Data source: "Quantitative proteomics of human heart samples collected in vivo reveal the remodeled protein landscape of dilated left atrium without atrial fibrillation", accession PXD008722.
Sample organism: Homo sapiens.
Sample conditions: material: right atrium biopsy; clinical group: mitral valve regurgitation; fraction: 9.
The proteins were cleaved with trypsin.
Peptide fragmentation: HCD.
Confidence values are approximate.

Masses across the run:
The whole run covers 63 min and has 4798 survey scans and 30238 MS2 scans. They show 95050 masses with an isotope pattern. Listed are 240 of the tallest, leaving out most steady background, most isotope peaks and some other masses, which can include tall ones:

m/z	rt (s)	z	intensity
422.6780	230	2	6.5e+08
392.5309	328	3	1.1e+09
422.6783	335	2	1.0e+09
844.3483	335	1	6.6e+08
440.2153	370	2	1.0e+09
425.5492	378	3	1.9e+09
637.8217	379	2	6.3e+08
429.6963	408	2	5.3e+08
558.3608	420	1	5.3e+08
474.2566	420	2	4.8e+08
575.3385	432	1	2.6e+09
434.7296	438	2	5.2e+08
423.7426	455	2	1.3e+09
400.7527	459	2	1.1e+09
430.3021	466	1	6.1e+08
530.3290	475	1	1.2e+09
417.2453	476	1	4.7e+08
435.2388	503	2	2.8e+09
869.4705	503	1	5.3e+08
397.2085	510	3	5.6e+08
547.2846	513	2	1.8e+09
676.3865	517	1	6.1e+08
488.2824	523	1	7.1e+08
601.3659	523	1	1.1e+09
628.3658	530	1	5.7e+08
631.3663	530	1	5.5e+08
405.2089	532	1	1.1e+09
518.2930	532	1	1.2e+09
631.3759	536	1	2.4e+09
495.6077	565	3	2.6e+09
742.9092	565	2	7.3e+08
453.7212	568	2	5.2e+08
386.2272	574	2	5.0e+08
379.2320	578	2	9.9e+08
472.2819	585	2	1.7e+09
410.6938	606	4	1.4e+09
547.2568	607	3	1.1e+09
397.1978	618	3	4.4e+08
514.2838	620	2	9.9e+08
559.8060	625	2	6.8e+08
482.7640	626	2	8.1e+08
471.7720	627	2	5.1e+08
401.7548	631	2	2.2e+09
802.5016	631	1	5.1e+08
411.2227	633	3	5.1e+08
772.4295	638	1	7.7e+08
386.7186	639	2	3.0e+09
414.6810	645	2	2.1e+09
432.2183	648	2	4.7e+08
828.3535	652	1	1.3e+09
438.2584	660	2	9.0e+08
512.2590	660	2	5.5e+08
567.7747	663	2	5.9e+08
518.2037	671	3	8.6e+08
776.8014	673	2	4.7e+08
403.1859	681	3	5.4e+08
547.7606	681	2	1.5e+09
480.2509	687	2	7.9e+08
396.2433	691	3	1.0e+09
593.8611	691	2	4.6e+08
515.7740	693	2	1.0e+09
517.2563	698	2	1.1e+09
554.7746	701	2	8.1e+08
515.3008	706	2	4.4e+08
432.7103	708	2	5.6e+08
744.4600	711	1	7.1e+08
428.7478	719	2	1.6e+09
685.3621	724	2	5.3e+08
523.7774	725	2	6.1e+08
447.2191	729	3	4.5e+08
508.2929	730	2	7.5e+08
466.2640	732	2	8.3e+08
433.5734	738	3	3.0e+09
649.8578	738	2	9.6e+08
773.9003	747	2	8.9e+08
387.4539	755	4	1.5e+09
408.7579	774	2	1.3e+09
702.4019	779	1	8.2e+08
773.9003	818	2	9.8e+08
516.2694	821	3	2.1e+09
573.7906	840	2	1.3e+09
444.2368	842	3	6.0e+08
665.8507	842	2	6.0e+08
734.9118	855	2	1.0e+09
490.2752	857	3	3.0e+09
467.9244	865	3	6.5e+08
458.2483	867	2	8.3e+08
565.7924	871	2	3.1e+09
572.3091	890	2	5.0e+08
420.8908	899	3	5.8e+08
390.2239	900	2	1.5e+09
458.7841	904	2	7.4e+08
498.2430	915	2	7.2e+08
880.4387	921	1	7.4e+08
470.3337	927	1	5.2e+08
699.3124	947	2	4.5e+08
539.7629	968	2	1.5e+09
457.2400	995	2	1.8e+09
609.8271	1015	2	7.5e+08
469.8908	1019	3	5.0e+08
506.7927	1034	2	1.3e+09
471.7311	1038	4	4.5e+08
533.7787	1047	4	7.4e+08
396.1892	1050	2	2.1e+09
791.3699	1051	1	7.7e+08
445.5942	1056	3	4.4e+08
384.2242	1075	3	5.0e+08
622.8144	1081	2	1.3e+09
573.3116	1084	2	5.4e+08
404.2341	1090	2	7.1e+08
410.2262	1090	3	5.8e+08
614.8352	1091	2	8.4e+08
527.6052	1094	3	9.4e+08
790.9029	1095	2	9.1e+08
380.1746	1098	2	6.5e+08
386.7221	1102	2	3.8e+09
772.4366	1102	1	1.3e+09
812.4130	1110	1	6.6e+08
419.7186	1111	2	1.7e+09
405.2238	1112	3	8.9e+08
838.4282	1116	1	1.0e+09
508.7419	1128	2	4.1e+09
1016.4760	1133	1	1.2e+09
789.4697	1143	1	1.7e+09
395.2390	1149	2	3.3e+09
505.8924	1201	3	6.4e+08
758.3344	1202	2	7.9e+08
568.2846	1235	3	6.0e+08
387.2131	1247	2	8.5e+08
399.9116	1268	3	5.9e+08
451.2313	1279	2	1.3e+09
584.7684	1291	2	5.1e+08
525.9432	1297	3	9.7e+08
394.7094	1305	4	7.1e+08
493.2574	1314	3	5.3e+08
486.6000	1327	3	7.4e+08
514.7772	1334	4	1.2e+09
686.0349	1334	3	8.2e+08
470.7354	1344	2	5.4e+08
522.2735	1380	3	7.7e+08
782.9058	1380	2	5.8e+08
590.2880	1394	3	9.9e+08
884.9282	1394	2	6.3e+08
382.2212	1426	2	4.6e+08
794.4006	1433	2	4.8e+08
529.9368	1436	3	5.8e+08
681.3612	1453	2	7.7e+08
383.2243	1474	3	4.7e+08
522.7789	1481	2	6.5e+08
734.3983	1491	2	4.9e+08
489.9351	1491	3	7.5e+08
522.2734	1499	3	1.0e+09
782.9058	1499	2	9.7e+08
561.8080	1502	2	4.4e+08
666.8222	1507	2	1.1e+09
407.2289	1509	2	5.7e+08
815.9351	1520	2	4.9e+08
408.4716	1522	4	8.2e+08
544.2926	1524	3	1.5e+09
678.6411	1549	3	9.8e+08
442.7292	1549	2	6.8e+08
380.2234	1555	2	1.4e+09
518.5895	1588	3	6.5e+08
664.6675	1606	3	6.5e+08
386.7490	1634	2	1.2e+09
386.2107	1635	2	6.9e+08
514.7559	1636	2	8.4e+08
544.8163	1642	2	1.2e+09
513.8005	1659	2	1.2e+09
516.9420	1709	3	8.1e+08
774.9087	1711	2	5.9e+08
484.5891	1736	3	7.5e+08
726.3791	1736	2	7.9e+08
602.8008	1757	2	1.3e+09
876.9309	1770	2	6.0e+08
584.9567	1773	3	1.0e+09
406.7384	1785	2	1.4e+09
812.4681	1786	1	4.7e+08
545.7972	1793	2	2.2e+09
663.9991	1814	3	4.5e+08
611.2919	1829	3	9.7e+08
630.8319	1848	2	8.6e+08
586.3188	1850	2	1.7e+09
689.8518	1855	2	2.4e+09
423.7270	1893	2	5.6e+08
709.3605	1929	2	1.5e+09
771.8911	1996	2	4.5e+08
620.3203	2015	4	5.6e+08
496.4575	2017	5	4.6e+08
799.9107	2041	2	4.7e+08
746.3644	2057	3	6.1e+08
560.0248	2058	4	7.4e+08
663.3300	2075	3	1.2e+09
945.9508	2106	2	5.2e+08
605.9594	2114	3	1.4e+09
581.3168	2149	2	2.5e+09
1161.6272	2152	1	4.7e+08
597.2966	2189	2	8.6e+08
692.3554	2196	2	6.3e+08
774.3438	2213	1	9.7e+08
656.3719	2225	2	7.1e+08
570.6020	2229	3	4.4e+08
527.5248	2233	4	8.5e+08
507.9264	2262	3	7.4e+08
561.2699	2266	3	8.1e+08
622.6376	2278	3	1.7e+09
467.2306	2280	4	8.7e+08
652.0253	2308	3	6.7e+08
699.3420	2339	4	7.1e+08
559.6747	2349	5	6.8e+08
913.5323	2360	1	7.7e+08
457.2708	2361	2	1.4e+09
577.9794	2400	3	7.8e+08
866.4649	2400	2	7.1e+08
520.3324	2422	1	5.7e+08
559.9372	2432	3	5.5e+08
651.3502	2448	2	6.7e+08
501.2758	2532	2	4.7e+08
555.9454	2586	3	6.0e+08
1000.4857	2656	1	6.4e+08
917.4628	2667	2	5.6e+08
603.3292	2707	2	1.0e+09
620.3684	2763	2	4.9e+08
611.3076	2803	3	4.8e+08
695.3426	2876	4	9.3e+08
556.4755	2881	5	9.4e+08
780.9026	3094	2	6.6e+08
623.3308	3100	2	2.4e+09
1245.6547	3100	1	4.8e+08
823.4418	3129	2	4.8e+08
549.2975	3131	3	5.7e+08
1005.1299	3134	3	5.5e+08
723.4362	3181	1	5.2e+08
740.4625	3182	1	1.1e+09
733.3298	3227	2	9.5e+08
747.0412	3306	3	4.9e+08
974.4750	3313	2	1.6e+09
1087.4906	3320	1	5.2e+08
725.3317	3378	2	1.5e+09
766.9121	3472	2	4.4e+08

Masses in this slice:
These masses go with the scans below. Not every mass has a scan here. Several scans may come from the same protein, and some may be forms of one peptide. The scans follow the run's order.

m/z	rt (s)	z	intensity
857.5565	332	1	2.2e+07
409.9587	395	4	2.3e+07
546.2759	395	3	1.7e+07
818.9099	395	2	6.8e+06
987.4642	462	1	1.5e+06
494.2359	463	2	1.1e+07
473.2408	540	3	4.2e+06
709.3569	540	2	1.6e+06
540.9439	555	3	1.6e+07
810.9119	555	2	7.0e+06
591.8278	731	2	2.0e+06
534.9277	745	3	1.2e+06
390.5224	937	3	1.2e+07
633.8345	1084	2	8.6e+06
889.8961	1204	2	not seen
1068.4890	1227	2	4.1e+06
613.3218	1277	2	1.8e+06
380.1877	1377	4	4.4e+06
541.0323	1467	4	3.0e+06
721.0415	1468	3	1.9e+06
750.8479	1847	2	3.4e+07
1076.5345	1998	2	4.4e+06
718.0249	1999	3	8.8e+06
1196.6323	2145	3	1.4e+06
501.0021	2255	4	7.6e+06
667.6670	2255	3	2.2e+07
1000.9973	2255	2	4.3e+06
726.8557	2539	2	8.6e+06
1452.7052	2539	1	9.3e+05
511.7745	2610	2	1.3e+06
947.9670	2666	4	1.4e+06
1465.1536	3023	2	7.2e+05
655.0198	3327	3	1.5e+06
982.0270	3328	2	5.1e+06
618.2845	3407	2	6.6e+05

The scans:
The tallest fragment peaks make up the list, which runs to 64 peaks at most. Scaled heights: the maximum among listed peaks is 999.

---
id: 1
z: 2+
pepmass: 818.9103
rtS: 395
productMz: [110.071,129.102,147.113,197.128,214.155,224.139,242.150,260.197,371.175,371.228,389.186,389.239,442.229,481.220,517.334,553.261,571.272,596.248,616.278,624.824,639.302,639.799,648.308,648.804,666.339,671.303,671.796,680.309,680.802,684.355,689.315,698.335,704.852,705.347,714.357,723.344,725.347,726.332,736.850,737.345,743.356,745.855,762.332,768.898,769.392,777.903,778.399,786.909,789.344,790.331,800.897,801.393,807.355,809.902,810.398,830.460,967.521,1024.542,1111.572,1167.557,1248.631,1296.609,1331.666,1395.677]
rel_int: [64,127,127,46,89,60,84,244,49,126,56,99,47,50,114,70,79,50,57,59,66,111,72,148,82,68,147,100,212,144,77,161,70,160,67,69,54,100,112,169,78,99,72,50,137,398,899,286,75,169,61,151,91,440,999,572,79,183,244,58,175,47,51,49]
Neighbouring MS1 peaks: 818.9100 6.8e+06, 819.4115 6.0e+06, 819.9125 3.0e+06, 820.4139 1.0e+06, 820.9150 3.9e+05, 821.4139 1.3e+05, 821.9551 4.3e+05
Peak labels: imm(H) = 110.071; y1-H2O = 129.102; y1 = 147.113; a2 = 214.155; b2-H2O = 224.139; b2 = 242.150; y2 = 260.197; b3-H2O = 371.175; y3-H2O = 371.228; b3 = 389.186; y3 = 389.239; int. PSEK = 442.229; y4 = 517.334; int. PSEKE = 571.272; b5-NH3 = 596.248; b11-NH3(2+) = 616.278; y11(2+) = 624.824; y12-CH4SO(2+) = 666.339; b12-H2O(2+) = 680.309; b12-NH3(2+) = 680.802; int. PSEKEI = 684.355; b12(2+) = 689.315; y12(2+) = 698.335; b13-H2O(2+) = 736.850; b13-NH3(2+) = 737.345; b7-CH4SO = 743.356; b13(2+) = 745.855; parent-CH4SO(2+) = 786.909; b7-H2O = 789.344; b7-NH3 = 790.331; b7 = 807.355; parent-H2O(2+) = 809.902; parent-NH3(2+) = 810.398; y7 = 830.460; y8 = 967.521; y9 = 1024.542; y10 = 1111.572; y11 = 1248.631; y12-CH4SO = 1331.666; y12 = 1395.677
Candidates:
1. QLM[+15.9949]HSGHPSEKEIK, probability 99%

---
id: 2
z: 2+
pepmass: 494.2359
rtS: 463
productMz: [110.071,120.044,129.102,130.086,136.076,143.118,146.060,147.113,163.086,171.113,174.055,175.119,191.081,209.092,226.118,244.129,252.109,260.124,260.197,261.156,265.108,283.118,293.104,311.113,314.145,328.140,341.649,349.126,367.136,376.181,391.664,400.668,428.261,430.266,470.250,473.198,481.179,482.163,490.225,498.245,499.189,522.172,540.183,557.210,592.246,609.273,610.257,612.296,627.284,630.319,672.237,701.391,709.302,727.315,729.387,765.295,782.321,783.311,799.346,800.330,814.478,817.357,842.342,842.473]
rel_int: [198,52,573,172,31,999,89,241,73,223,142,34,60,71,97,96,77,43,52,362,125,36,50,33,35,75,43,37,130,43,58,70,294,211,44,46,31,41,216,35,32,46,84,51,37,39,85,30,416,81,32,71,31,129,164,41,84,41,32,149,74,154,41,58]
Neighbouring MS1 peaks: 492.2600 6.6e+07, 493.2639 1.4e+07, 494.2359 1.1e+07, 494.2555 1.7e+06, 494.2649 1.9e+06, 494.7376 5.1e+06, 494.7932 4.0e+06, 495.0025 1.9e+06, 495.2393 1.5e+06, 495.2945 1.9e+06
Peak labels: imm(H) = 110.071; y1-H2O = 129.102; y1-NH3 = 130.086; a2 = 143.118; y1 = 147.113; b2 = 171.113; y2-NH3 = 244.129; int. HN = 252.109; y2 = 261.156; y5(2+) = 314.145; int. W[+3.9949]H = 328.140; int. HND = 367.136; y3 = 376.181; y6-NH3(2+) = 400.668; a4 = 470.250; y4-NH3 = 473.198; int. HNDN = 481.179; y4 = 490.225; b4 = 498.245; int. W[+3.9949]HND = 557.210; y5-H2O = 609.273; y5-NH3 = 610.257; y5 = 627.284; b6-H2O = 709.302; b6 = 727.315; y6-H2O = 799.346; y6-NH3 = 800.330; y6 = 817.357
Candidates:
1. GIW[+3.9949]HNDNK, probability 90%

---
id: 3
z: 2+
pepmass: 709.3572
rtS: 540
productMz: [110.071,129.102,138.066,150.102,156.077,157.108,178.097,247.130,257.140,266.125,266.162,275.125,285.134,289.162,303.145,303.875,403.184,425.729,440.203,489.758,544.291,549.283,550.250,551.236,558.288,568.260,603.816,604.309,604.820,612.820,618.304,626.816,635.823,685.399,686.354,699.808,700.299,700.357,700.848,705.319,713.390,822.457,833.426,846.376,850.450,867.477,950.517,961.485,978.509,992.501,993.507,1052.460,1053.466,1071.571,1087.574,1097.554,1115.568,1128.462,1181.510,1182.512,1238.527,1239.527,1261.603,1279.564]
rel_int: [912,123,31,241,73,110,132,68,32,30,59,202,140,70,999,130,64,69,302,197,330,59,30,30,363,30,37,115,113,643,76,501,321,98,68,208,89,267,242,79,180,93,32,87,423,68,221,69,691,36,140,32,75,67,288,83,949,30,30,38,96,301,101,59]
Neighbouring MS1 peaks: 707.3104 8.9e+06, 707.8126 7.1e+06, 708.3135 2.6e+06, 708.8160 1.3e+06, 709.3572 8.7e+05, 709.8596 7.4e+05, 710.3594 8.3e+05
Peak labels: imm(H) = 110.071; int. HH-CO = 247.130; int. HQ = 266.125; int. HH = 275.125; y2-H2O = 285.134; y2 = 303.145; int. HQH = 403.184; b8(2+) = 425.729; y3 = 440.203; b9(2+) = 489.758; b10-H2O(2+) = 549.283; y4-H2O = 550.250; y4-NH3 = 551.236; b10(2+) = 558.288; y4 = 568.260; b11-NH3(2+) = 618.304; b11(2+) = 626.816; a7 = 685.399; parent-H2O(2+) = 700.357; parent-NH3(2+) = 700.848; y5 = 705.319; b7 = 713.390; a8 = 822.457; b8-NH3 = 833.426; b8 = 850.450; a9 = 950.517; b9-NH3 = 961.485; b9 = 978.509; a10 = 1087.574; b10-H2O = 1097.554; b10 = 1115.568; y11 = 1261.603
Candidates:
1. RPSSTALHQHHF, probability 99%

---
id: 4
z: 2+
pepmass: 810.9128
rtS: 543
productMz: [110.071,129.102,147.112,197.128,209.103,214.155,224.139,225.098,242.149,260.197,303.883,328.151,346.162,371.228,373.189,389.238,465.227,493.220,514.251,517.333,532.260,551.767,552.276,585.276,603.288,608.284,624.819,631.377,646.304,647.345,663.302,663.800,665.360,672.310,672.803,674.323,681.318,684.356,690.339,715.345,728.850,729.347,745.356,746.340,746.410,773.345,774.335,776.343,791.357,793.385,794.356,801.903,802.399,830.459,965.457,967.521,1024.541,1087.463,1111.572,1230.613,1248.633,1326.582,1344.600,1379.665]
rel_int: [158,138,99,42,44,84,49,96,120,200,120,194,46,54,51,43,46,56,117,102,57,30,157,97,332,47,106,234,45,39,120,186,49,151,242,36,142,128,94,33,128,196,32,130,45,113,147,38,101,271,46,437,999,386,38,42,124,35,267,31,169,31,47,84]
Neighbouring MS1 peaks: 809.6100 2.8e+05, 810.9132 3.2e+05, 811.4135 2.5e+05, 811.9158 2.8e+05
Compared with scan 1, the neutral mass is about 16.00 Da lighter. Shared peaks include that scan's y3, y4, y7, y8, y9, y10, y11 and y11(2+). Moved by the same mass, divided by the ion's charge: that scan's b3 to 373.189, b7 to 791.357, b12(2+) to 681.318, y12 to 1379.665, y12(2+) to 690.339.
Peak labels: imm(H) = 110.071; y1-H2O = 129.102; y1 = 147.112; a2 = 214.155; b2-H2O = 224.139; int. HS = 225.098; b2 = 242.149; y2 = 260.197; y3-H2O = 371.228; b3 = 373.189; y3 = 389.238; b4-NH3 = 493.220; y4 = 517.333; b11-NH3(2+) = 608.284; y11(2+) = 624.819; b12-H2O(2+) = 672.310; b12-NH3(2+) = 672.803; b12(2+) = 681.318; int. PSEKEI = 684.356; y12(2+) = 690.339; b13-H2O(2+) = 728.850; b13-NH3(2+) = 729.347; b7-H2O = 773.345; b7-NH3 = 774.335; b7 = 791.357; parent-H2O(2+) = 801.903; parent-NH3(2+) = 802.399; y7 = 830.459; y8 = 967.521; y9 = 1024.541; b10-NH3 = 1087.463; y10 = 1111.572; y11-H2O = 1230.613; y11 = 1248.633; b12-NH3 = 1344.600; y12 = 1379.665
Candidates:
1. QLMHSGHPSEKEIK, probability 99%

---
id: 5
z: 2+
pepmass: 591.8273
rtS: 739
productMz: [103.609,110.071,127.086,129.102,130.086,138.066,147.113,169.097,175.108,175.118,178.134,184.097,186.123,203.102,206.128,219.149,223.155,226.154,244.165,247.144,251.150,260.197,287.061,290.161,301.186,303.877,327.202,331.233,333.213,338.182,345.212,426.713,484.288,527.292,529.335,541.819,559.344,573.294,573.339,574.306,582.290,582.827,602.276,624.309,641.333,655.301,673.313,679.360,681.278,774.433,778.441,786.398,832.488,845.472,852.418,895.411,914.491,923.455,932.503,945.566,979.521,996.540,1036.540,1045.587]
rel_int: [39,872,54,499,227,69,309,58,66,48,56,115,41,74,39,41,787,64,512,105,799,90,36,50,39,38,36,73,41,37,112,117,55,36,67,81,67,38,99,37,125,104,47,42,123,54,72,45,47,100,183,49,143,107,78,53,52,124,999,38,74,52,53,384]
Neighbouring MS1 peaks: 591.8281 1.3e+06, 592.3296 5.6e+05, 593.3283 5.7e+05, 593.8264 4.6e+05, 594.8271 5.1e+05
Peak labels: imm(H) = 110.071; y1-H2O = 129.102; y1-NH3 = 130.086; y1 = 147.113; a2 = 223.155; b2 = 251.150; y2 = 260.197; y3 = 331.233; b3 = 338.182; b7(2+) = 426.713; y4 = 559.344; parent-H2O(2+) = 582.827; b6 = 624.309; y6 = 774.433; y7 = 845.472; b7 = 852.418; y8-H2O = 914.491; b8 = 923.455; y8 = 932.503; b9 = 1036.540; y9 = 1045.587
Candidates:
1. HLSASQK[+100.0160]ALK, probability 90%

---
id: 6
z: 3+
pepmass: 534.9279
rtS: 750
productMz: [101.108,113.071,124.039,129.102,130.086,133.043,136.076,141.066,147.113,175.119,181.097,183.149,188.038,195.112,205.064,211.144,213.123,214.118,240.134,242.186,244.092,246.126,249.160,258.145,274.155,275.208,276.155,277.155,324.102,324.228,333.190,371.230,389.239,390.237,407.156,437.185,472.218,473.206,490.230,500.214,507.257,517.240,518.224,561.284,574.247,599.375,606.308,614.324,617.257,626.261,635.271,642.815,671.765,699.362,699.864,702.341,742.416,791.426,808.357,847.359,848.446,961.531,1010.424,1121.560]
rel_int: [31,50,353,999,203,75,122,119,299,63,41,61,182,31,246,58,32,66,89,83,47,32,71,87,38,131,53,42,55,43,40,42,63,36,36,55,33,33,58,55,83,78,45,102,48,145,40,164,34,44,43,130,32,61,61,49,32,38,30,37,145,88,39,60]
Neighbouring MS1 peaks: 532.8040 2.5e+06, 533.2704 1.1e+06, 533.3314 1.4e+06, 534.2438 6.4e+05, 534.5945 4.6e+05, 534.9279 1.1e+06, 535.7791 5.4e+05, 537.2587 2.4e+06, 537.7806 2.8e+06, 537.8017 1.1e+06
Peak labels: imm(K) = 101.108; y1-H2O = 129.102; y1-NH3 = 130.086; imm(C(cam)) = 133.043; imm(Y) = 136.076; b2-CH4SO = 141.066; y1 = 147.113; b2 = 205.064; y2 = 275.208; y3 = 390.237; int. IYC[+57.0215] = 437.185; y10(2+) = 561.284; y5 = 606.308; y11(2+) = 642.815; y12(2+) = 699.362; y12(2+) isotope = 699.864; y7 = 791.426; y8 = 848.446; y9 = 961.531; y10 = 1121.560
Candidates:
1. GM[+15.9949]IYC[+57.0215]LGGKTDDKK isolated at M+1, probability 99%

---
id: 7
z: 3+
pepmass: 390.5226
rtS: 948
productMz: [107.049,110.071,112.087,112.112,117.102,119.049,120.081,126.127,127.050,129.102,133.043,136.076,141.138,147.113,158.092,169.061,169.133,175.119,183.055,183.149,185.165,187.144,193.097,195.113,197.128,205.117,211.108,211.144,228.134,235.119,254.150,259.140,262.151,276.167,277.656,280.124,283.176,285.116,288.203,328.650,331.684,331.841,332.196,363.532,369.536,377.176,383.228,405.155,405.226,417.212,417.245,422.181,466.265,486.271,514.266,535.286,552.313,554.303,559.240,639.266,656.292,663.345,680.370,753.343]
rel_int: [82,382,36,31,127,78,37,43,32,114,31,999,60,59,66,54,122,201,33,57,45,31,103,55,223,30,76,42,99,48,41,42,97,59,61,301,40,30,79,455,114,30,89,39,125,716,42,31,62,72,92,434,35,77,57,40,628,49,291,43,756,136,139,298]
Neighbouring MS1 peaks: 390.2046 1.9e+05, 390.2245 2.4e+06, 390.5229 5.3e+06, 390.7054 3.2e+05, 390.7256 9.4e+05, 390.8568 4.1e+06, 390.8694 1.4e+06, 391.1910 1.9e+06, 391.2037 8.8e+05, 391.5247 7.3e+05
Peak labels: imm(H) = 110.071; imm(R-NH3) = 112.087; imm(C(cam)) = 133.043; imm(Y) = 136.076; y1-NH3 = 158.092; int. T[-18.0106]L-CO = 169.133; y1 = 175.119; int. LP-CO = 183.149; a2 = 193.097; int. PP = 195.113; int. T[-18.0106]L = 197.128; int. LP = 211.144; int. PH = 235.119; y2 = 262.151; y4(2+) = 280.124; y5(2+) = 328.650; y6(2+) = 377.176; y3-NH3 = 405.155; b4 = 417.212; y3 = 422.181; a5 = 486.271; b5 = 514.266; y4 = 559.240; y5-NH3 = 639.266; y5 = 656.292; y6 = 753.343
Candidates:
1. GYT[-18.0106]LPPHC[+57.0215]SR, probability 85%

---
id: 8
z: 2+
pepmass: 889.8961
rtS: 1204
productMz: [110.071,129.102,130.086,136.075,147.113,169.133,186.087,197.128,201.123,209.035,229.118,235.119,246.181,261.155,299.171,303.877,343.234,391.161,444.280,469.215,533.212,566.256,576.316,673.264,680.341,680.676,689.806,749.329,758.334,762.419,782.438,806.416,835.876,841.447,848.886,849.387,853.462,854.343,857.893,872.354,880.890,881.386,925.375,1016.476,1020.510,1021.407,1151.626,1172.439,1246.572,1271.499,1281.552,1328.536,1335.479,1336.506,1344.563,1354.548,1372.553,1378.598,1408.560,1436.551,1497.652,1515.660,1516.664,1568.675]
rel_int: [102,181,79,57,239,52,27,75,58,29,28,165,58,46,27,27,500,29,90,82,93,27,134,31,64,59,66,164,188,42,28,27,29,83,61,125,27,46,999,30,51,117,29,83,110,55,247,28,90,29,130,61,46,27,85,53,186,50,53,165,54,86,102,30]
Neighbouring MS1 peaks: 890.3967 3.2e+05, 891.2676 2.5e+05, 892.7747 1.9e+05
Peak labels: y1-H2O = 129.102; y1-NH3 = 130.086; imm(Y) = 136.075; y1 = 147.113; y2 = 246.181; y3 = 343.234; y4 = 444.280; b4-CH4SO = 469.215; b4 = 533.212; b6-H2O = 673.264; b7 = 854.343; parent-CH4SO(2+) = 857.893; parent-H2O(2+) = 880.890; parent-NH3(2+) = 881.386; b8 = 925.375; b9-CH4SO = 1021.407; b10 = 1172.439; y11 = 1246.572; b11-CH4SO = 1271.499; y12-NH3 = 1344.563; b12-CH4SO = 1372.553; a12 = 1408.560; b12 = 1436.551; b14-CH4SO = 1568.675
Candidates:
1. NRM[+15.9949]DGTYAC[+57.0215]SYTPVK, probability 99%

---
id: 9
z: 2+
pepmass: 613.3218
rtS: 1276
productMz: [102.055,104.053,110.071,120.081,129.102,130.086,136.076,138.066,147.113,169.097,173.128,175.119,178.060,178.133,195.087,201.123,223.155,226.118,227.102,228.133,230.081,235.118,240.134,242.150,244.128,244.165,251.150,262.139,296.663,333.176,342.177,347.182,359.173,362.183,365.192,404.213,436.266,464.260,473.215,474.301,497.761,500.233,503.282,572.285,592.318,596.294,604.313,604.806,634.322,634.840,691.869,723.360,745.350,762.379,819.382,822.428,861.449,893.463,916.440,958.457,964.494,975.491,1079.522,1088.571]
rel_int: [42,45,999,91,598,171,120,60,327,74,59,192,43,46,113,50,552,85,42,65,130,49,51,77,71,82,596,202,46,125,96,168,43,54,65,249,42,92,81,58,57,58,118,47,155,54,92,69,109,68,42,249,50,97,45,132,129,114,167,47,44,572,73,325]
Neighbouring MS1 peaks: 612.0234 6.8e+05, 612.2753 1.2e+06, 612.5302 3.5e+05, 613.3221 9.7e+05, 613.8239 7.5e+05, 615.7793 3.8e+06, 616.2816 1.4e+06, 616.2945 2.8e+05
Peak labels: imm(M) = 104.053; imm(H) = 110.071; y1-H2O = 129.102; y1-NH3 = 130.086; y1 = 147.113; a2 = 223.155; int. LN = 228.133; int. VAA = 242.150; y2-H2O = 244.128; b2 = 251.150; y2 = 262.139; b5(2+) = 296.663; y3 = 333.176; int. NVQ = 342.177; b3-H2O = 347.182; int. VQM = 359.173; b6(2+) = 362.183; b3 = 365.192; y4 = 404.213; a4 = 436.266; b4 = 464.260; int. NVQM = 473.215; y5 = 503.282; b5 = 592.318; parent-H2O(2+) = 604.313; parent-NH3(2+) = 604.806; y6 = 634.322; b6 = 723.360; y7-NH3 = 745.350; y7 = 762.379; b7 = 822.428; y8 = 861.449; b8 = 893.463; y9-NH3 = 958.457; b9 = 964.494; y9 = 975.491; b10 = 1079.522; y10 = 1088.571
Candidates:
1. HLNVQMVAADK, probability 99%

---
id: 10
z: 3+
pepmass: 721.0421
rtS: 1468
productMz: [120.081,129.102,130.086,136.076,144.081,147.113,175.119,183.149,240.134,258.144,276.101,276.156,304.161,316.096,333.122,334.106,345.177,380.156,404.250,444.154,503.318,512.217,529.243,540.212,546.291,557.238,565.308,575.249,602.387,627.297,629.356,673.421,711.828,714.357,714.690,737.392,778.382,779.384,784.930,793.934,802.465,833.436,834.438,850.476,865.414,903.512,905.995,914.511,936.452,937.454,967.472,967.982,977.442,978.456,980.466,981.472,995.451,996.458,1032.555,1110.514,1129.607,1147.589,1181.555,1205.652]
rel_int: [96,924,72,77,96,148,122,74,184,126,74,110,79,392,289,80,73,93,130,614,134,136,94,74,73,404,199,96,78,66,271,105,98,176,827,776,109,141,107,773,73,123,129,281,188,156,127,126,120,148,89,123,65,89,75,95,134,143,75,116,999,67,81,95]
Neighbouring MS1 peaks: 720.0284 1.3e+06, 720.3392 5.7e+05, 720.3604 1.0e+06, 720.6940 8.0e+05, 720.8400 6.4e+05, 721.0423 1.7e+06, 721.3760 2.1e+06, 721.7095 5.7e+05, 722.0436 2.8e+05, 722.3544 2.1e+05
Peak labels: y1-H2O = 129.102; y1-NH3 = 130.086; y1 = 147.113; y2-H2O = 258.144; int. M[+15.9949]Q = 276.101; y2 = 276.156; b3-H2O = 316.096; int. GM[+15.9949]Q = 333.122; b3 = 334.106; int. SEK = 345.177; y3 = 404.250; b4-H2O = 444.154; y4 = 503.318; b5-H2O = 557.238; y10(2+) = 565.308; b5 = 575.249; y5 = 602.387; int. PETEAV = 627.297; y11(2+) = 629.356; y6 = 673.421; y13(2+) = 737.392; y14-H2O(2+) = 784.930; y14(2+) = 793.934; y7 = 802.465; y15(2+) = 850.476; y8 = 903.512; y16-NH3(2+) = 905.995; y16(2+) = 914.511; y9 = 1032.555; y10 = 1129.607
Candidates:
1. EGM[+15.9949]QLISEKPETEAVVKEK, probability 99%

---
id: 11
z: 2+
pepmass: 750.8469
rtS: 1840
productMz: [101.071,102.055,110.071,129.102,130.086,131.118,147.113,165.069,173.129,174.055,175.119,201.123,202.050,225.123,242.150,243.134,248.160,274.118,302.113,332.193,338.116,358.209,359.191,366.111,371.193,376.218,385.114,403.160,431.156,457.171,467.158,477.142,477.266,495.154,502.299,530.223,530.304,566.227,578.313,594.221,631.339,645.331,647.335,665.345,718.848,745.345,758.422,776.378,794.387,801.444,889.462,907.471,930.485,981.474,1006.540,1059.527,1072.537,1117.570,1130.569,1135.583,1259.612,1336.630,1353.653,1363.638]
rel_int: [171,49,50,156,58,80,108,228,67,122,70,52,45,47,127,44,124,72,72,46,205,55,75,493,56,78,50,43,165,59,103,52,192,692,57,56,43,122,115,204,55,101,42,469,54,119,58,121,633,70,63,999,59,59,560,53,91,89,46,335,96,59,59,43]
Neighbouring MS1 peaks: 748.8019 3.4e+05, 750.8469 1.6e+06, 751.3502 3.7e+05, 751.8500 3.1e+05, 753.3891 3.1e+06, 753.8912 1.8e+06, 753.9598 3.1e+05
Peak labels: imm(Q) = 101.071; imm(E) = 102.055; y1-H2O = 129.102; y1-NH3 = 130.086; y1 = 147.113; int. LE-H2O = 225.123; int. LE = 243.134; y2 = 248.160; b2-CH4SO = 302.113; a2 = 338.116; y3-H2O = 358.209; y3-NH3 = 359.191; b2 = 366.111; y3 = 376.218; b3-CH4SO = 431.156; a3 = 467.158; b3-H2O = 477.142; y4 = 477.266; b3 = 495.154; b4-CH4SO = 530.223; a4 = 566.227; y5 = 578.313; b4 = 594.221; y6-H2O = 647.335; y6 = 665.345; parent-CH4SO(2+) = 718.848; y7-H2O = 776.378; y7 = 794.387; y8-H2O = 889.462; y8 = 907.471; y9 = 1006.540; y10-H2O = 1117.570; y10 = 1135.583; y11-NH3 = 1336.630; y11 = 1353.653
Candidates:
1. M[+15.9949]W[+31.9898]EVLESTTQTK, probability 90%

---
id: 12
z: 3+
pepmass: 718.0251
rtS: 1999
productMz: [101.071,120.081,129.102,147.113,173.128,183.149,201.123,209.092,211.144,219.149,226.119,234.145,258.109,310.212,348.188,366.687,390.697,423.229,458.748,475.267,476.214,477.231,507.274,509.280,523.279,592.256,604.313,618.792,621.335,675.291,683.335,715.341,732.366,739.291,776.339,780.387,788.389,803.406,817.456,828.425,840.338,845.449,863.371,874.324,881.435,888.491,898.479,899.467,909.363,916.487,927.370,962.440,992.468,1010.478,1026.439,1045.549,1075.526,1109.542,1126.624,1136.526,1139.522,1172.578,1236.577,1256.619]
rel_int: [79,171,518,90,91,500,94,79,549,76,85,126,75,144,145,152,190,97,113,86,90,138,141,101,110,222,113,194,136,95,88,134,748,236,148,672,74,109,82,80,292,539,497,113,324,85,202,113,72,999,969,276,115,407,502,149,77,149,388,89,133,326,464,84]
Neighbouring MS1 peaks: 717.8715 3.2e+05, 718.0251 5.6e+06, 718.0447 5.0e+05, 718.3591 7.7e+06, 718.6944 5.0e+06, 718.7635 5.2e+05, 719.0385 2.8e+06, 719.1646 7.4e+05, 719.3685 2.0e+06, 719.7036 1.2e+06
Peak labels: imm(Q) = 101.071; imm(F) = 120.081; y1-H2O = 129.102; y1 = 147.113; int. PL-CO = 183.149; int. PL = 211.144; y2 = 234.145; int. QE = 258.109; int. PLV = 310.212; y3 = 348.188; b6(2+) = 366.687; b7(2+) = 423.229; b8(2+) = 458.748; b4 = 475.267; int. FAQE = 476.214; y4 = 477.231; b9(2+) = 507.274; y5 = 592.256; b5 = 604.313; y11(2+) = 618.792; y6-CH4SO = 675.291; b6-NH3 = 715.341; b6 = 732.366; y6 = 739.291; y7-CH4SO = 776.339; a7 = 817.456; b7-NH3 = 828.425; y7 = 840.338; b7 = 845.449; y8-CH4SO = 863.371; a8 = 888.491; b8-H2O = 898.479; b8-NH3 = 899.467; y8-H2O = 909.363; b8 = 916.487; y8 = 927.370; y9-CH4SO = 962.440; y9 = 1026.439; y10-CH4SO = 1075.526; b10 = 1126.624; y10 = 1139.522; y11-CH4SO = 1172.578; y11 = 1236.577
Candidates:
1. KFAQEQIAPLVSTM[+15.9949]DENSK, probability 99%

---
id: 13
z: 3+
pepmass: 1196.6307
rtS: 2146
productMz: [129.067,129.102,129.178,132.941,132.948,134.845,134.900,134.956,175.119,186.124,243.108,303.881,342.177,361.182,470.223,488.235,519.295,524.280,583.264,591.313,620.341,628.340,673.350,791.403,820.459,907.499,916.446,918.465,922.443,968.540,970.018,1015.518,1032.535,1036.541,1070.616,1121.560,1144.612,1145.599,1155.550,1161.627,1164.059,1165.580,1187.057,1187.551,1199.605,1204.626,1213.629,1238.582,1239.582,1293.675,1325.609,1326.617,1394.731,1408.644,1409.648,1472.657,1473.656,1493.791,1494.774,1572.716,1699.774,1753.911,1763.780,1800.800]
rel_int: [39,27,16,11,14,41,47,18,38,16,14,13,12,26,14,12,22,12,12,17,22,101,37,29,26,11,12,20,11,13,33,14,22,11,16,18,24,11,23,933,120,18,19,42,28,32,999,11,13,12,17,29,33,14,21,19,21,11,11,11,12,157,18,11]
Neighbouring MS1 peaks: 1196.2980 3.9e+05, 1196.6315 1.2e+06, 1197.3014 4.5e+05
Peak labels: none
Candidates: unidentified

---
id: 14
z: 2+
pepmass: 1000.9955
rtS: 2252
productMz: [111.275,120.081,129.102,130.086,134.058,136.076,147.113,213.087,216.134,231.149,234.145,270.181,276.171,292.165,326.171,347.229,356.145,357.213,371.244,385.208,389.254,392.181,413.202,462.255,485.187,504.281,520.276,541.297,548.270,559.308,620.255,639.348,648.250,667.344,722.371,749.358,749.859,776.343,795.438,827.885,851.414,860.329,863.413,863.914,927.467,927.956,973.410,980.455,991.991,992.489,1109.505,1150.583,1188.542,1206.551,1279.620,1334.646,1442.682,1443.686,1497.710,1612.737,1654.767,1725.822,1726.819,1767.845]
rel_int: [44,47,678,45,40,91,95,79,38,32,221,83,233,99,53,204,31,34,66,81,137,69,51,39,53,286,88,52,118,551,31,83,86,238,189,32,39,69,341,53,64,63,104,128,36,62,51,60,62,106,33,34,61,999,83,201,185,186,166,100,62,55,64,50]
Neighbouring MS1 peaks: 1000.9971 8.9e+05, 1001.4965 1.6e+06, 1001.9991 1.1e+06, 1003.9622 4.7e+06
Peak labels: imm(F) = 120.081; y1-H2O = 129.102; y1-NH3 = 130.086; imm(Y) = 136.076; y1 = 147.113; int. PD = 213.087; y2-H2O = 216.134; y2 = 234.145; b2 = 276.171; int. YK = 292.165; int. PDL = 326.171; y3 = 347.229; int. PEE = 356.145; int. KLN[+0.9840] = 357.213; b3-H2O = 371.244; b3 = 389.254; int. LN[+0.9840]Y = 392.181; int. PDLS = 413.202; y4 = 462.255; int. PEEE = 485.187; b4 = 504.281; int. KLN[+0.9840]Y = 520.276; y5-H2O = 541.297; y5 = 559.308; a5 = 639.348; int. PEEEY = 648.250; b5 = 667.344; y6 = 722.371; y12(2+) = 749.358; y12(2+) isotope = 749.859; b6 = 795.438; b13(2+) = 827.885; y7 = 851.414; y14(2+) = 863.413; y14(2+) isotope = 863.914; y15(2+) = 927.467; y8 = 980.455; parent-H2O(2+) = 991.991; parent-NH3(2+) = 992.489; y9 = 1109.505; b9 = 1150.583; y10-H2O = 1188.542; y10 = 1206.551; b10 = 1279.620; y11 = 1334.646; b11 = 1442.682; b11 isotope = 1443.686; y12 = 1497.710; y13 = 1612.737; b13 = 1654.767; y14 = 1725.822; y14 isotope = 1726.819; b14 = 1767.845
Candidates:
1. FKLN[+0.9840]YKPEEEYPDLSK, probability 99%

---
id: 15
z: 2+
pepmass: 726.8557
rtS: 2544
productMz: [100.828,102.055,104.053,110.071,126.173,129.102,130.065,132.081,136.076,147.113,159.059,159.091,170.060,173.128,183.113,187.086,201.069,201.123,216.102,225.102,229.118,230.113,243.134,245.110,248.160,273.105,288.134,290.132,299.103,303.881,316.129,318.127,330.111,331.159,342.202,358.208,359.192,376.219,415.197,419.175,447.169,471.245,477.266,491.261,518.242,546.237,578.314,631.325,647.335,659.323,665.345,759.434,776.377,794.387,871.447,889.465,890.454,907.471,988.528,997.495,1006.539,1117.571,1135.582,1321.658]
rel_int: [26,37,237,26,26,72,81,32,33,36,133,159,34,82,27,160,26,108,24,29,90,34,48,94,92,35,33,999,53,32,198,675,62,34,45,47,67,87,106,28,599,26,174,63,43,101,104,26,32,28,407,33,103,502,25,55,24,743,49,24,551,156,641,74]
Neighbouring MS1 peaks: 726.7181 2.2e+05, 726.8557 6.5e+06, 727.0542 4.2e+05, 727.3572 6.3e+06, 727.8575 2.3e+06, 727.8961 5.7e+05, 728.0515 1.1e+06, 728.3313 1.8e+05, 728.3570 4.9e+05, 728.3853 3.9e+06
Relative to scan 11, this peptide measures about 47.98 Da lighter. The peaks in common include scan 11's y3, y4, y5, y6, y7, y8, y9 and y10. Shifted by that mass: scan 11's b2 to 318.127, b3 to 447.169, b4 to 546.237.
Peak labels: imm(E) = 102.055; imm(M) = 104.053; y1-H2O = 129.102; y1 = 147.113; imm(W) = 159.091; int. EV-CO = 201.123; int. EV = 229.118; int. TQ = 230.113; int. LE = 243.134; y2 = 248.160; int. WE-CO = 288.134; a2 = 290.132; int. WE = 316.129; b2 = 318.127; int. TTQ = 331.159; int. EVL = 342.202; y3-H2O = 358.208; y3-NH3 = 359.192; y3 = 376.219; int. WEV = 415.197; a3 = 419.175; b3 = 447.169; int. EVLE = 471.245; y4 = 477.266; a4 = 518.242; b4 = 546.237; y5 = 578.314; a5 = 631.325; y6-H2O = 647.335; b5 = 659.323; y6 = 665.345; y7-H2O = 776.377; y7 = 794.387; y8-H2O = 889.465; y8 = 907.471; y9-H2O = 988.528; y9 = 1006.539; y10-H2O = 1117.571; y10 = 1135.582; y11 = 1321.658
Candidates:
1. MWEVLESTTQTK, probability 99%

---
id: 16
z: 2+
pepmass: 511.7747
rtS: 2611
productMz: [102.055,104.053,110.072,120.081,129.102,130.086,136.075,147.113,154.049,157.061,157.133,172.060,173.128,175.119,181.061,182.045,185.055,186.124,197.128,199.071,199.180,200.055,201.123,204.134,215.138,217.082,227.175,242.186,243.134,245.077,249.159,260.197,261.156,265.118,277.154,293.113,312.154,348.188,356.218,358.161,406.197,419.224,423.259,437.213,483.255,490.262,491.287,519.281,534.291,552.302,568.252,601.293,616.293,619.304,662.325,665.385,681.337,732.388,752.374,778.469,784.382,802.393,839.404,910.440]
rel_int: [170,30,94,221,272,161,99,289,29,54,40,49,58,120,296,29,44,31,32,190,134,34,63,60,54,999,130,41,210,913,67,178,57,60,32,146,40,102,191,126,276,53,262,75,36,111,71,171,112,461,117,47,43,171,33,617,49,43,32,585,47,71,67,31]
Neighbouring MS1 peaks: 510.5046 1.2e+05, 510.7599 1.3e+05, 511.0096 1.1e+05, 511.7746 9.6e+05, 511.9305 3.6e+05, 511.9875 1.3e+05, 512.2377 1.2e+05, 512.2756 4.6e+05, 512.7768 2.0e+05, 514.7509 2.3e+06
Peak labels: imm(E) = 102.055; y1-H2O = 129.102; y1-NH3 = 130.086; imm(Y) = 136.075; y1 = 147.113; int. LI-CO = 199.180; int. EL-CO = 215.138; a2 = 217.082; int. LI = 227.175; y2-H2O = 242.186; int. EL = 243.134; b2 = 245.077; int. YI-CO = 249.159; y2 = 260.197; int. EY-CO = 265.118; int. YI = 277.154; int. EY = 293.113; int. ELI = 356.218; b3 = 358.161; int. IEY = 406.197; y3 = 423.259; int. LIEY = 519.281; y4-H2O = 534.291; y4 = 552.302; y5 = 665.385; y6 = 778.469
Candidates:
1. DELIEYIK, probability 99%

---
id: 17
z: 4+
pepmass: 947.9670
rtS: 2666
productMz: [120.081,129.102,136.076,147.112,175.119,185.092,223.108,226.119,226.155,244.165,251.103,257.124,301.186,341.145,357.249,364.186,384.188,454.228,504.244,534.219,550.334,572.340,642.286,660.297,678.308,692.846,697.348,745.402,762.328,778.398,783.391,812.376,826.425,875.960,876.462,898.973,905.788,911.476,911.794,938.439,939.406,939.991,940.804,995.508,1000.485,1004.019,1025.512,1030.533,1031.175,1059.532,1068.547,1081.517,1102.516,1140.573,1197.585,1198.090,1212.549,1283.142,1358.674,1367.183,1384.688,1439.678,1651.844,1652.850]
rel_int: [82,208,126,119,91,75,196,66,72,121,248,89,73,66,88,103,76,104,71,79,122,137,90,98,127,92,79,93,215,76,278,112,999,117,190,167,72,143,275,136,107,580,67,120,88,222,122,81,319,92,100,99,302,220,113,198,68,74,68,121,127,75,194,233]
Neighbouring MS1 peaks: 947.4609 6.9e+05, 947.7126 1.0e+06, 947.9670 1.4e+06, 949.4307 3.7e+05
Peak labels: y1-H2O = 129.102; imm(Y) = 136.076; y1 = 147.112; int. PS = 185.092; a2 = 223.108; int. PAG = 226.119; y2-H2O = 226.155; y2 = 244.165; b2 = 251.103; int. QQ = 257.124; y3 = 301.186; b3 = 364.186; int. PAGLD = 454.228; int. PGLGPK = 550.334; y6 = 572.340; b7-H2O = 678.308; y14(2+) = 692.846; y17(2+) = 826.425; y18(2+) = 875.960; y18(2+) isotope = 876.462; y19(2+) = 911.476; y20(2+) = 939.991; y21-NH3(2+) = 995.508; y21(2+) = 1004.019; y22-NH3(2+) = 1059.532; y11 = 1102.516; y25(2+) = 1197.585; y25(2+) isotope = 1198.090; y14 = 1384.688; y17 = 1651.844; y17 isotope = 1652.850
Candidates:
1. SYLSSSAPSSSPAGLDGSQQGAVPGLGPKPGC[+57.0215]TDLGTGPK isolated at M+3, probability 75%
2. SYLSSSAPSSSPAGLDGSQ[+0.9840]QGAVPGLGPKPGC[+57.0215]TDLGTGPK isolated at M+2, probability 10%
The 1 Da shift has two readings: isotope or deamidation.

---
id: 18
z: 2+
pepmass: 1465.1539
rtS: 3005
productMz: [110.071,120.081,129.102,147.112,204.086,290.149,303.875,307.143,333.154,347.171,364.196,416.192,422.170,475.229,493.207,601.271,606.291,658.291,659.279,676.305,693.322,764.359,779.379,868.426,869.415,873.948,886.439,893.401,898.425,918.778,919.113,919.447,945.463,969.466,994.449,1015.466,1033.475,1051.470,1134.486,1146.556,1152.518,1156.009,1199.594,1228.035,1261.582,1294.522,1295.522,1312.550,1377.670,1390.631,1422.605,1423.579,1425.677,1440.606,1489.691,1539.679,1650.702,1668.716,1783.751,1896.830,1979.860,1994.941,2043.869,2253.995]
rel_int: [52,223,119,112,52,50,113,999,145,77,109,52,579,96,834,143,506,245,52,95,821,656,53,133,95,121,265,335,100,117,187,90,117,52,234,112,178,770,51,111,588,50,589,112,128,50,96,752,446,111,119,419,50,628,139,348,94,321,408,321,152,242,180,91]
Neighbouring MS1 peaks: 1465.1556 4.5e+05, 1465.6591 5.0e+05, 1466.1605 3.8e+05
Peak labels: imm(F) = 120.081; y1-H2O = 129.102; y1 = 147.112; b3 = 290.149; y2 = 307.143; int. FGQ = 333.154; b4 = 347.171; y3 = 422.170; b5 = 475.229; y4 = 493.207; b7-H2O = 601.271; y5 = 606.291; b8-H2O = 658.291; b8-NH3 = 659.279; b8 = 676.305; y6 = 693.322; y7 = 764.359; b10-H2O = 868.426; b10-NH3 = 869.415; b10 = 886.439; y8 = 893.401; y9 = 994.449; b11-H2O = 1015.466; b11 = 1033.475; y10 = 1051.470; b12 = 1146.556; y11 = 1152.518; y21(2+) = 1156.009; y23(2+) = 1228.035; b13 = 1261.582; y12-NH3 = 1295.522; y12 = 1312.550; b14 = 1390.631; y13-H2O = 1422.605; y13-NH3 = 1423.579; y13 = 1440.606; b15 = 1489.691; y14 = 1539.679; y15-H2O = 1650.702; y15 = 1668.716; y16 = 1783.751; y17 = 1896.830; y18-CH4SO = 1979.860; y18 = 2043.869; y20 = 2253.995
Candidates:
1. AAFGQGSGPIM[+15.9949]LDEVQC[+57.0215]TGTEASLADC[+57.0215]K, probability 99%

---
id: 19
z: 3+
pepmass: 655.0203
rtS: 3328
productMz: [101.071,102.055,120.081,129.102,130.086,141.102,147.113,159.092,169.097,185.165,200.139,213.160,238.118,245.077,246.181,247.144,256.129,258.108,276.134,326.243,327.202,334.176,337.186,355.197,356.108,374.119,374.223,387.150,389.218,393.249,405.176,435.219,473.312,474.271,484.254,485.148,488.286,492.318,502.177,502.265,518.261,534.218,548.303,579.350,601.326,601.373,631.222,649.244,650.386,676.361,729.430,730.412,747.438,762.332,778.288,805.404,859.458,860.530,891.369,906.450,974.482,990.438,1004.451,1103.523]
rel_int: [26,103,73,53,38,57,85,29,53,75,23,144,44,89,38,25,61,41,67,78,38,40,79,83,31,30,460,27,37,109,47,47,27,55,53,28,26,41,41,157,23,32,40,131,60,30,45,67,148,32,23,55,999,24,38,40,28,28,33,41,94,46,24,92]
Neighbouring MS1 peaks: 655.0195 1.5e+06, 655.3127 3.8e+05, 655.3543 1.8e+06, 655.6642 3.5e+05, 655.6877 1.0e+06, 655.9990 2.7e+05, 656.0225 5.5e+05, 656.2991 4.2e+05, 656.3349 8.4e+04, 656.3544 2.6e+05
Peak labels: imm(Q) = 101.071; imm(E) = 102.055; imm(F) = 120.081; y1-H2O = 129.102; y1-NH3 = 130.086; int. PA-CO = 141.102; y1 = 147.113; int. PA = 169.097; a2 = 185.165; b2 = 213.160; int. PAS-H2O = 238.118; int. EN[+0.9840] = 245.077; y2 = 246.181; int. VF = 247.144; int. PAS = 256.129; int. QE = 258.108; int. FQ = 276.134; b3 = 326.243; int. SVF = 334.176; int. PASV = 355.197; int. EEN[+0.9840]-H2O = 356.108; int. EEN[+0.9840] = 374.119; y7(2+) = 374.223; int. QEE = 387.150; int. IFQ = 389.218; y3 = 393.249; int. FQE = 405.176; b4 = 473.312; y4 = 492.318; int. QEEN[+0.9840] = 502.177; int. PASVF = 502.265; int. IFQE = 518.261; int. FQEE = 534.218; y5 = 579.350; b5 = 601.373; y6 = 650.386; y7-H2O = 729.430; b6 = 730.412; y7 = 747.438; b7 = 859.458; y8 = 860.530; b8 = 974.482; b9 = 1103.523
Candidates:
1. VLIFQEEN[+0.9840]EIPASVFVK, probability 98%

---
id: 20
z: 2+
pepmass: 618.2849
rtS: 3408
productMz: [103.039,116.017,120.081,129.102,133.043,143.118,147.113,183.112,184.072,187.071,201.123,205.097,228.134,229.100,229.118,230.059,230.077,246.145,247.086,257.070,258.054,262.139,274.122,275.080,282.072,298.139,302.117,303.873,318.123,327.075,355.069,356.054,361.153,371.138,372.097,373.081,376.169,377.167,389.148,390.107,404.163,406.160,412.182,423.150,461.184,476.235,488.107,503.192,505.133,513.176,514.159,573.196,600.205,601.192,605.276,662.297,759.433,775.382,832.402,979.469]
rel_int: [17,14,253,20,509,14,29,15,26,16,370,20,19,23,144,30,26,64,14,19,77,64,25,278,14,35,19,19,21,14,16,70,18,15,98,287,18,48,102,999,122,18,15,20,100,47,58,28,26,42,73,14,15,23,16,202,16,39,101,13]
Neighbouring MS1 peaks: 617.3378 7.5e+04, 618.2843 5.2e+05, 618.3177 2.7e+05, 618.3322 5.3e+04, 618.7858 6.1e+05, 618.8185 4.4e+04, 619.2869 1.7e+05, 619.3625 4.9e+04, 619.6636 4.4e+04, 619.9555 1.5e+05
Peak labels: a1 = 116.017; imm(F) = 120.081; y1-H2O = 129.102; y1 = 147.113; int. GLG = 228.134; a2 = 229.100; y2 = 262.139; a3 = 376.169; y3 = 377.167; b3 = 404.163; b4 = 461.184; y4 = 476.235; y5 = 605.276; y6 = 662.297; y7 = 775.382; y8 = 832.402; y9 = 979.469
Candidates:
1. C[+39.9949]LFGLGEVDDK, probability 75%

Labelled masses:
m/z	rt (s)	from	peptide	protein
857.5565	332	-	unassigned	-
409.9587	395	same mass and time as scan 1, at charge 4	QLM[+15.9949]HSGHPSEKEIK	SPTBN1
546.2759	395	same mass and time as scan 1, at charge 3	QLM[+15.9949]HSGHPSEKEIK	SPTBN1
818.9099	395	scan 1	QLM[+15.9949]HSGHPSEKEIK	SPTBN1
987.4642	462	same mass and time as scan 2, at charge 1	GIW[+3.9949]HNDNK	CKM (or a close relative)
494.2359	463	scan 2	GIW[+3.9949]HNDNK	CKM (or a close relative)
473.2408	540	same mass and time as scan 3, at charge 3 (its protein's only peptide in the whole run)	RPSSTALHQHHF	LIMD1 (rests on one peptide)
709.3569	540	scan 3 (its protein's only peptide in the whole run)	RPSSTALHQHHF	LIMD1 (rests on one peptide)
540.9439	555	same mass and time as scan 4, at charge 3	QLMHSGHPSEKEIK	SPTBN1
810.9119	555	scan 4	QLMHSGHPSEKEIK	SPTBN1
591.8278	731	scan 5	HLSASQK[+100.0160]ALK	COX4I1
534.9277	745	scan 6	GM[+15.9949]IYC[+57.0215]LGGKTDDKK isolated at M+1	KLHL41
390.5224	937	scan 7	GYT[-18.0106]LPPHC[+57.0215]SR	CKM
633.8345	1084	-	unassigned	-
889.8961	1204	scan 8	NRM[+15.9949]DGTYAC[+57.0215]SYTPVK	FLNB
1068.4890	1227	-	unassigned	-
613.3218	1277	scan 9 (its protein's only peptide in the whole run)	HLNVQMVAADK	CACNB2 (rests on one peptide)
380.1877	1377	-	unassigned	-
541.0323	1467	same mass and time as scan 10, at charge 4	EGM[+15.9949]QLISEKPETEAVVKEK	SPTBN1
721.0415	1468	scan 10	EGM[+15.9949]QLISEKPETEAVVKEK	SPTBN1
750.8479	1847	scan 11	M[+15.9949]W[+31.9898]EVLESTTQTK	SPTBN1
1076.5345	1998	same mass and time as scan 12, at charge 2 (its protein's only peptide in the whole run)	KFAQEQIAPLVSTM[+15.9949]DENSK	ACADSB (rests on one peptide)
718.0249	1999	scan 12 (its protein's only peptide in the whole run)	KFAQEQIAPLVSTM[+15.9949]DENSK	ACADSB (rests on one peptide)
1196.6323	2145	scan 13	unassigned	-
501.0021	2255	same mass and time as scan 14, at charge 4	FKLN[+0.9840]YKPEEEYPDLSK	CKM
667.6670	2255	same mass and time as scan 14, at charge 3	FKLN[+0.9840]YKPEEEYPDLSK	CKM
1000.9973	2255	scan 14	FKLN[+0.9840]YKPEEEYPDLSK	CKM
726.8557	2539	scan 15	MWEVLESTTQTK	SPTBN1
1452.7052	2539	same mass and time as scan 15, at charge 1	MWEVLESTTQTK	SPTBN1
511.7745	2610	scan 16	DELIEYIK	CCDC91
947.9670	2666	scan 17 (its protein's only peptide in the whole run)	SYLSSSAPSSSPAGLDGSQQGAVPGLGPKPGC[+57.0215]TDLGTGPK isolated at M+3 (uncertain)	LIMD1 (rests on one peptide)
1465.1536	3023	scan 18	AAFGQGSGPIM[+15.9949]LDEVQC[+57.0215]TGTEASLADC[+57.0215]K	LGALS3BP
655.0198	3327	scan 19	VLIFQEEN[+0.9840]EIPASVFVK	CAVIN2
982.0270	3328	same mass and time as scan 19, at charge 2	VLIFQEEN[+0.9840]EIPASVFVK	CAVIN2
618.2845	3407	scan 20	C[+39.9949]LFGLGEVDDK (uncertain)	KLHL41, if the peptide is right

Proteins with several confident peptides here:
- Scans 1, 4, 10, 11 and 15: 3 peptides of Spectrin beta chain, non-erythrocytic 1 (SPTBN1, Q01082). These scans cover residues 914-927, 1336-1354 and 1361-1372 of its 2364 residues.
- Scans 2, 7 and 14: 3 peptides of Creatine kinase M-type (CKM, P06732). These scans cover residues 10-25, 139-148 and 216-223 of its 381 residues. 1 of the peptides could also come from a close relative.
- Scans 3 and 17: 2 peptides of LIM domain-containing protein 1 (LIMD1, Q9UGP4). These scans cover residues 343-382 and 665-676 of its 676 residues.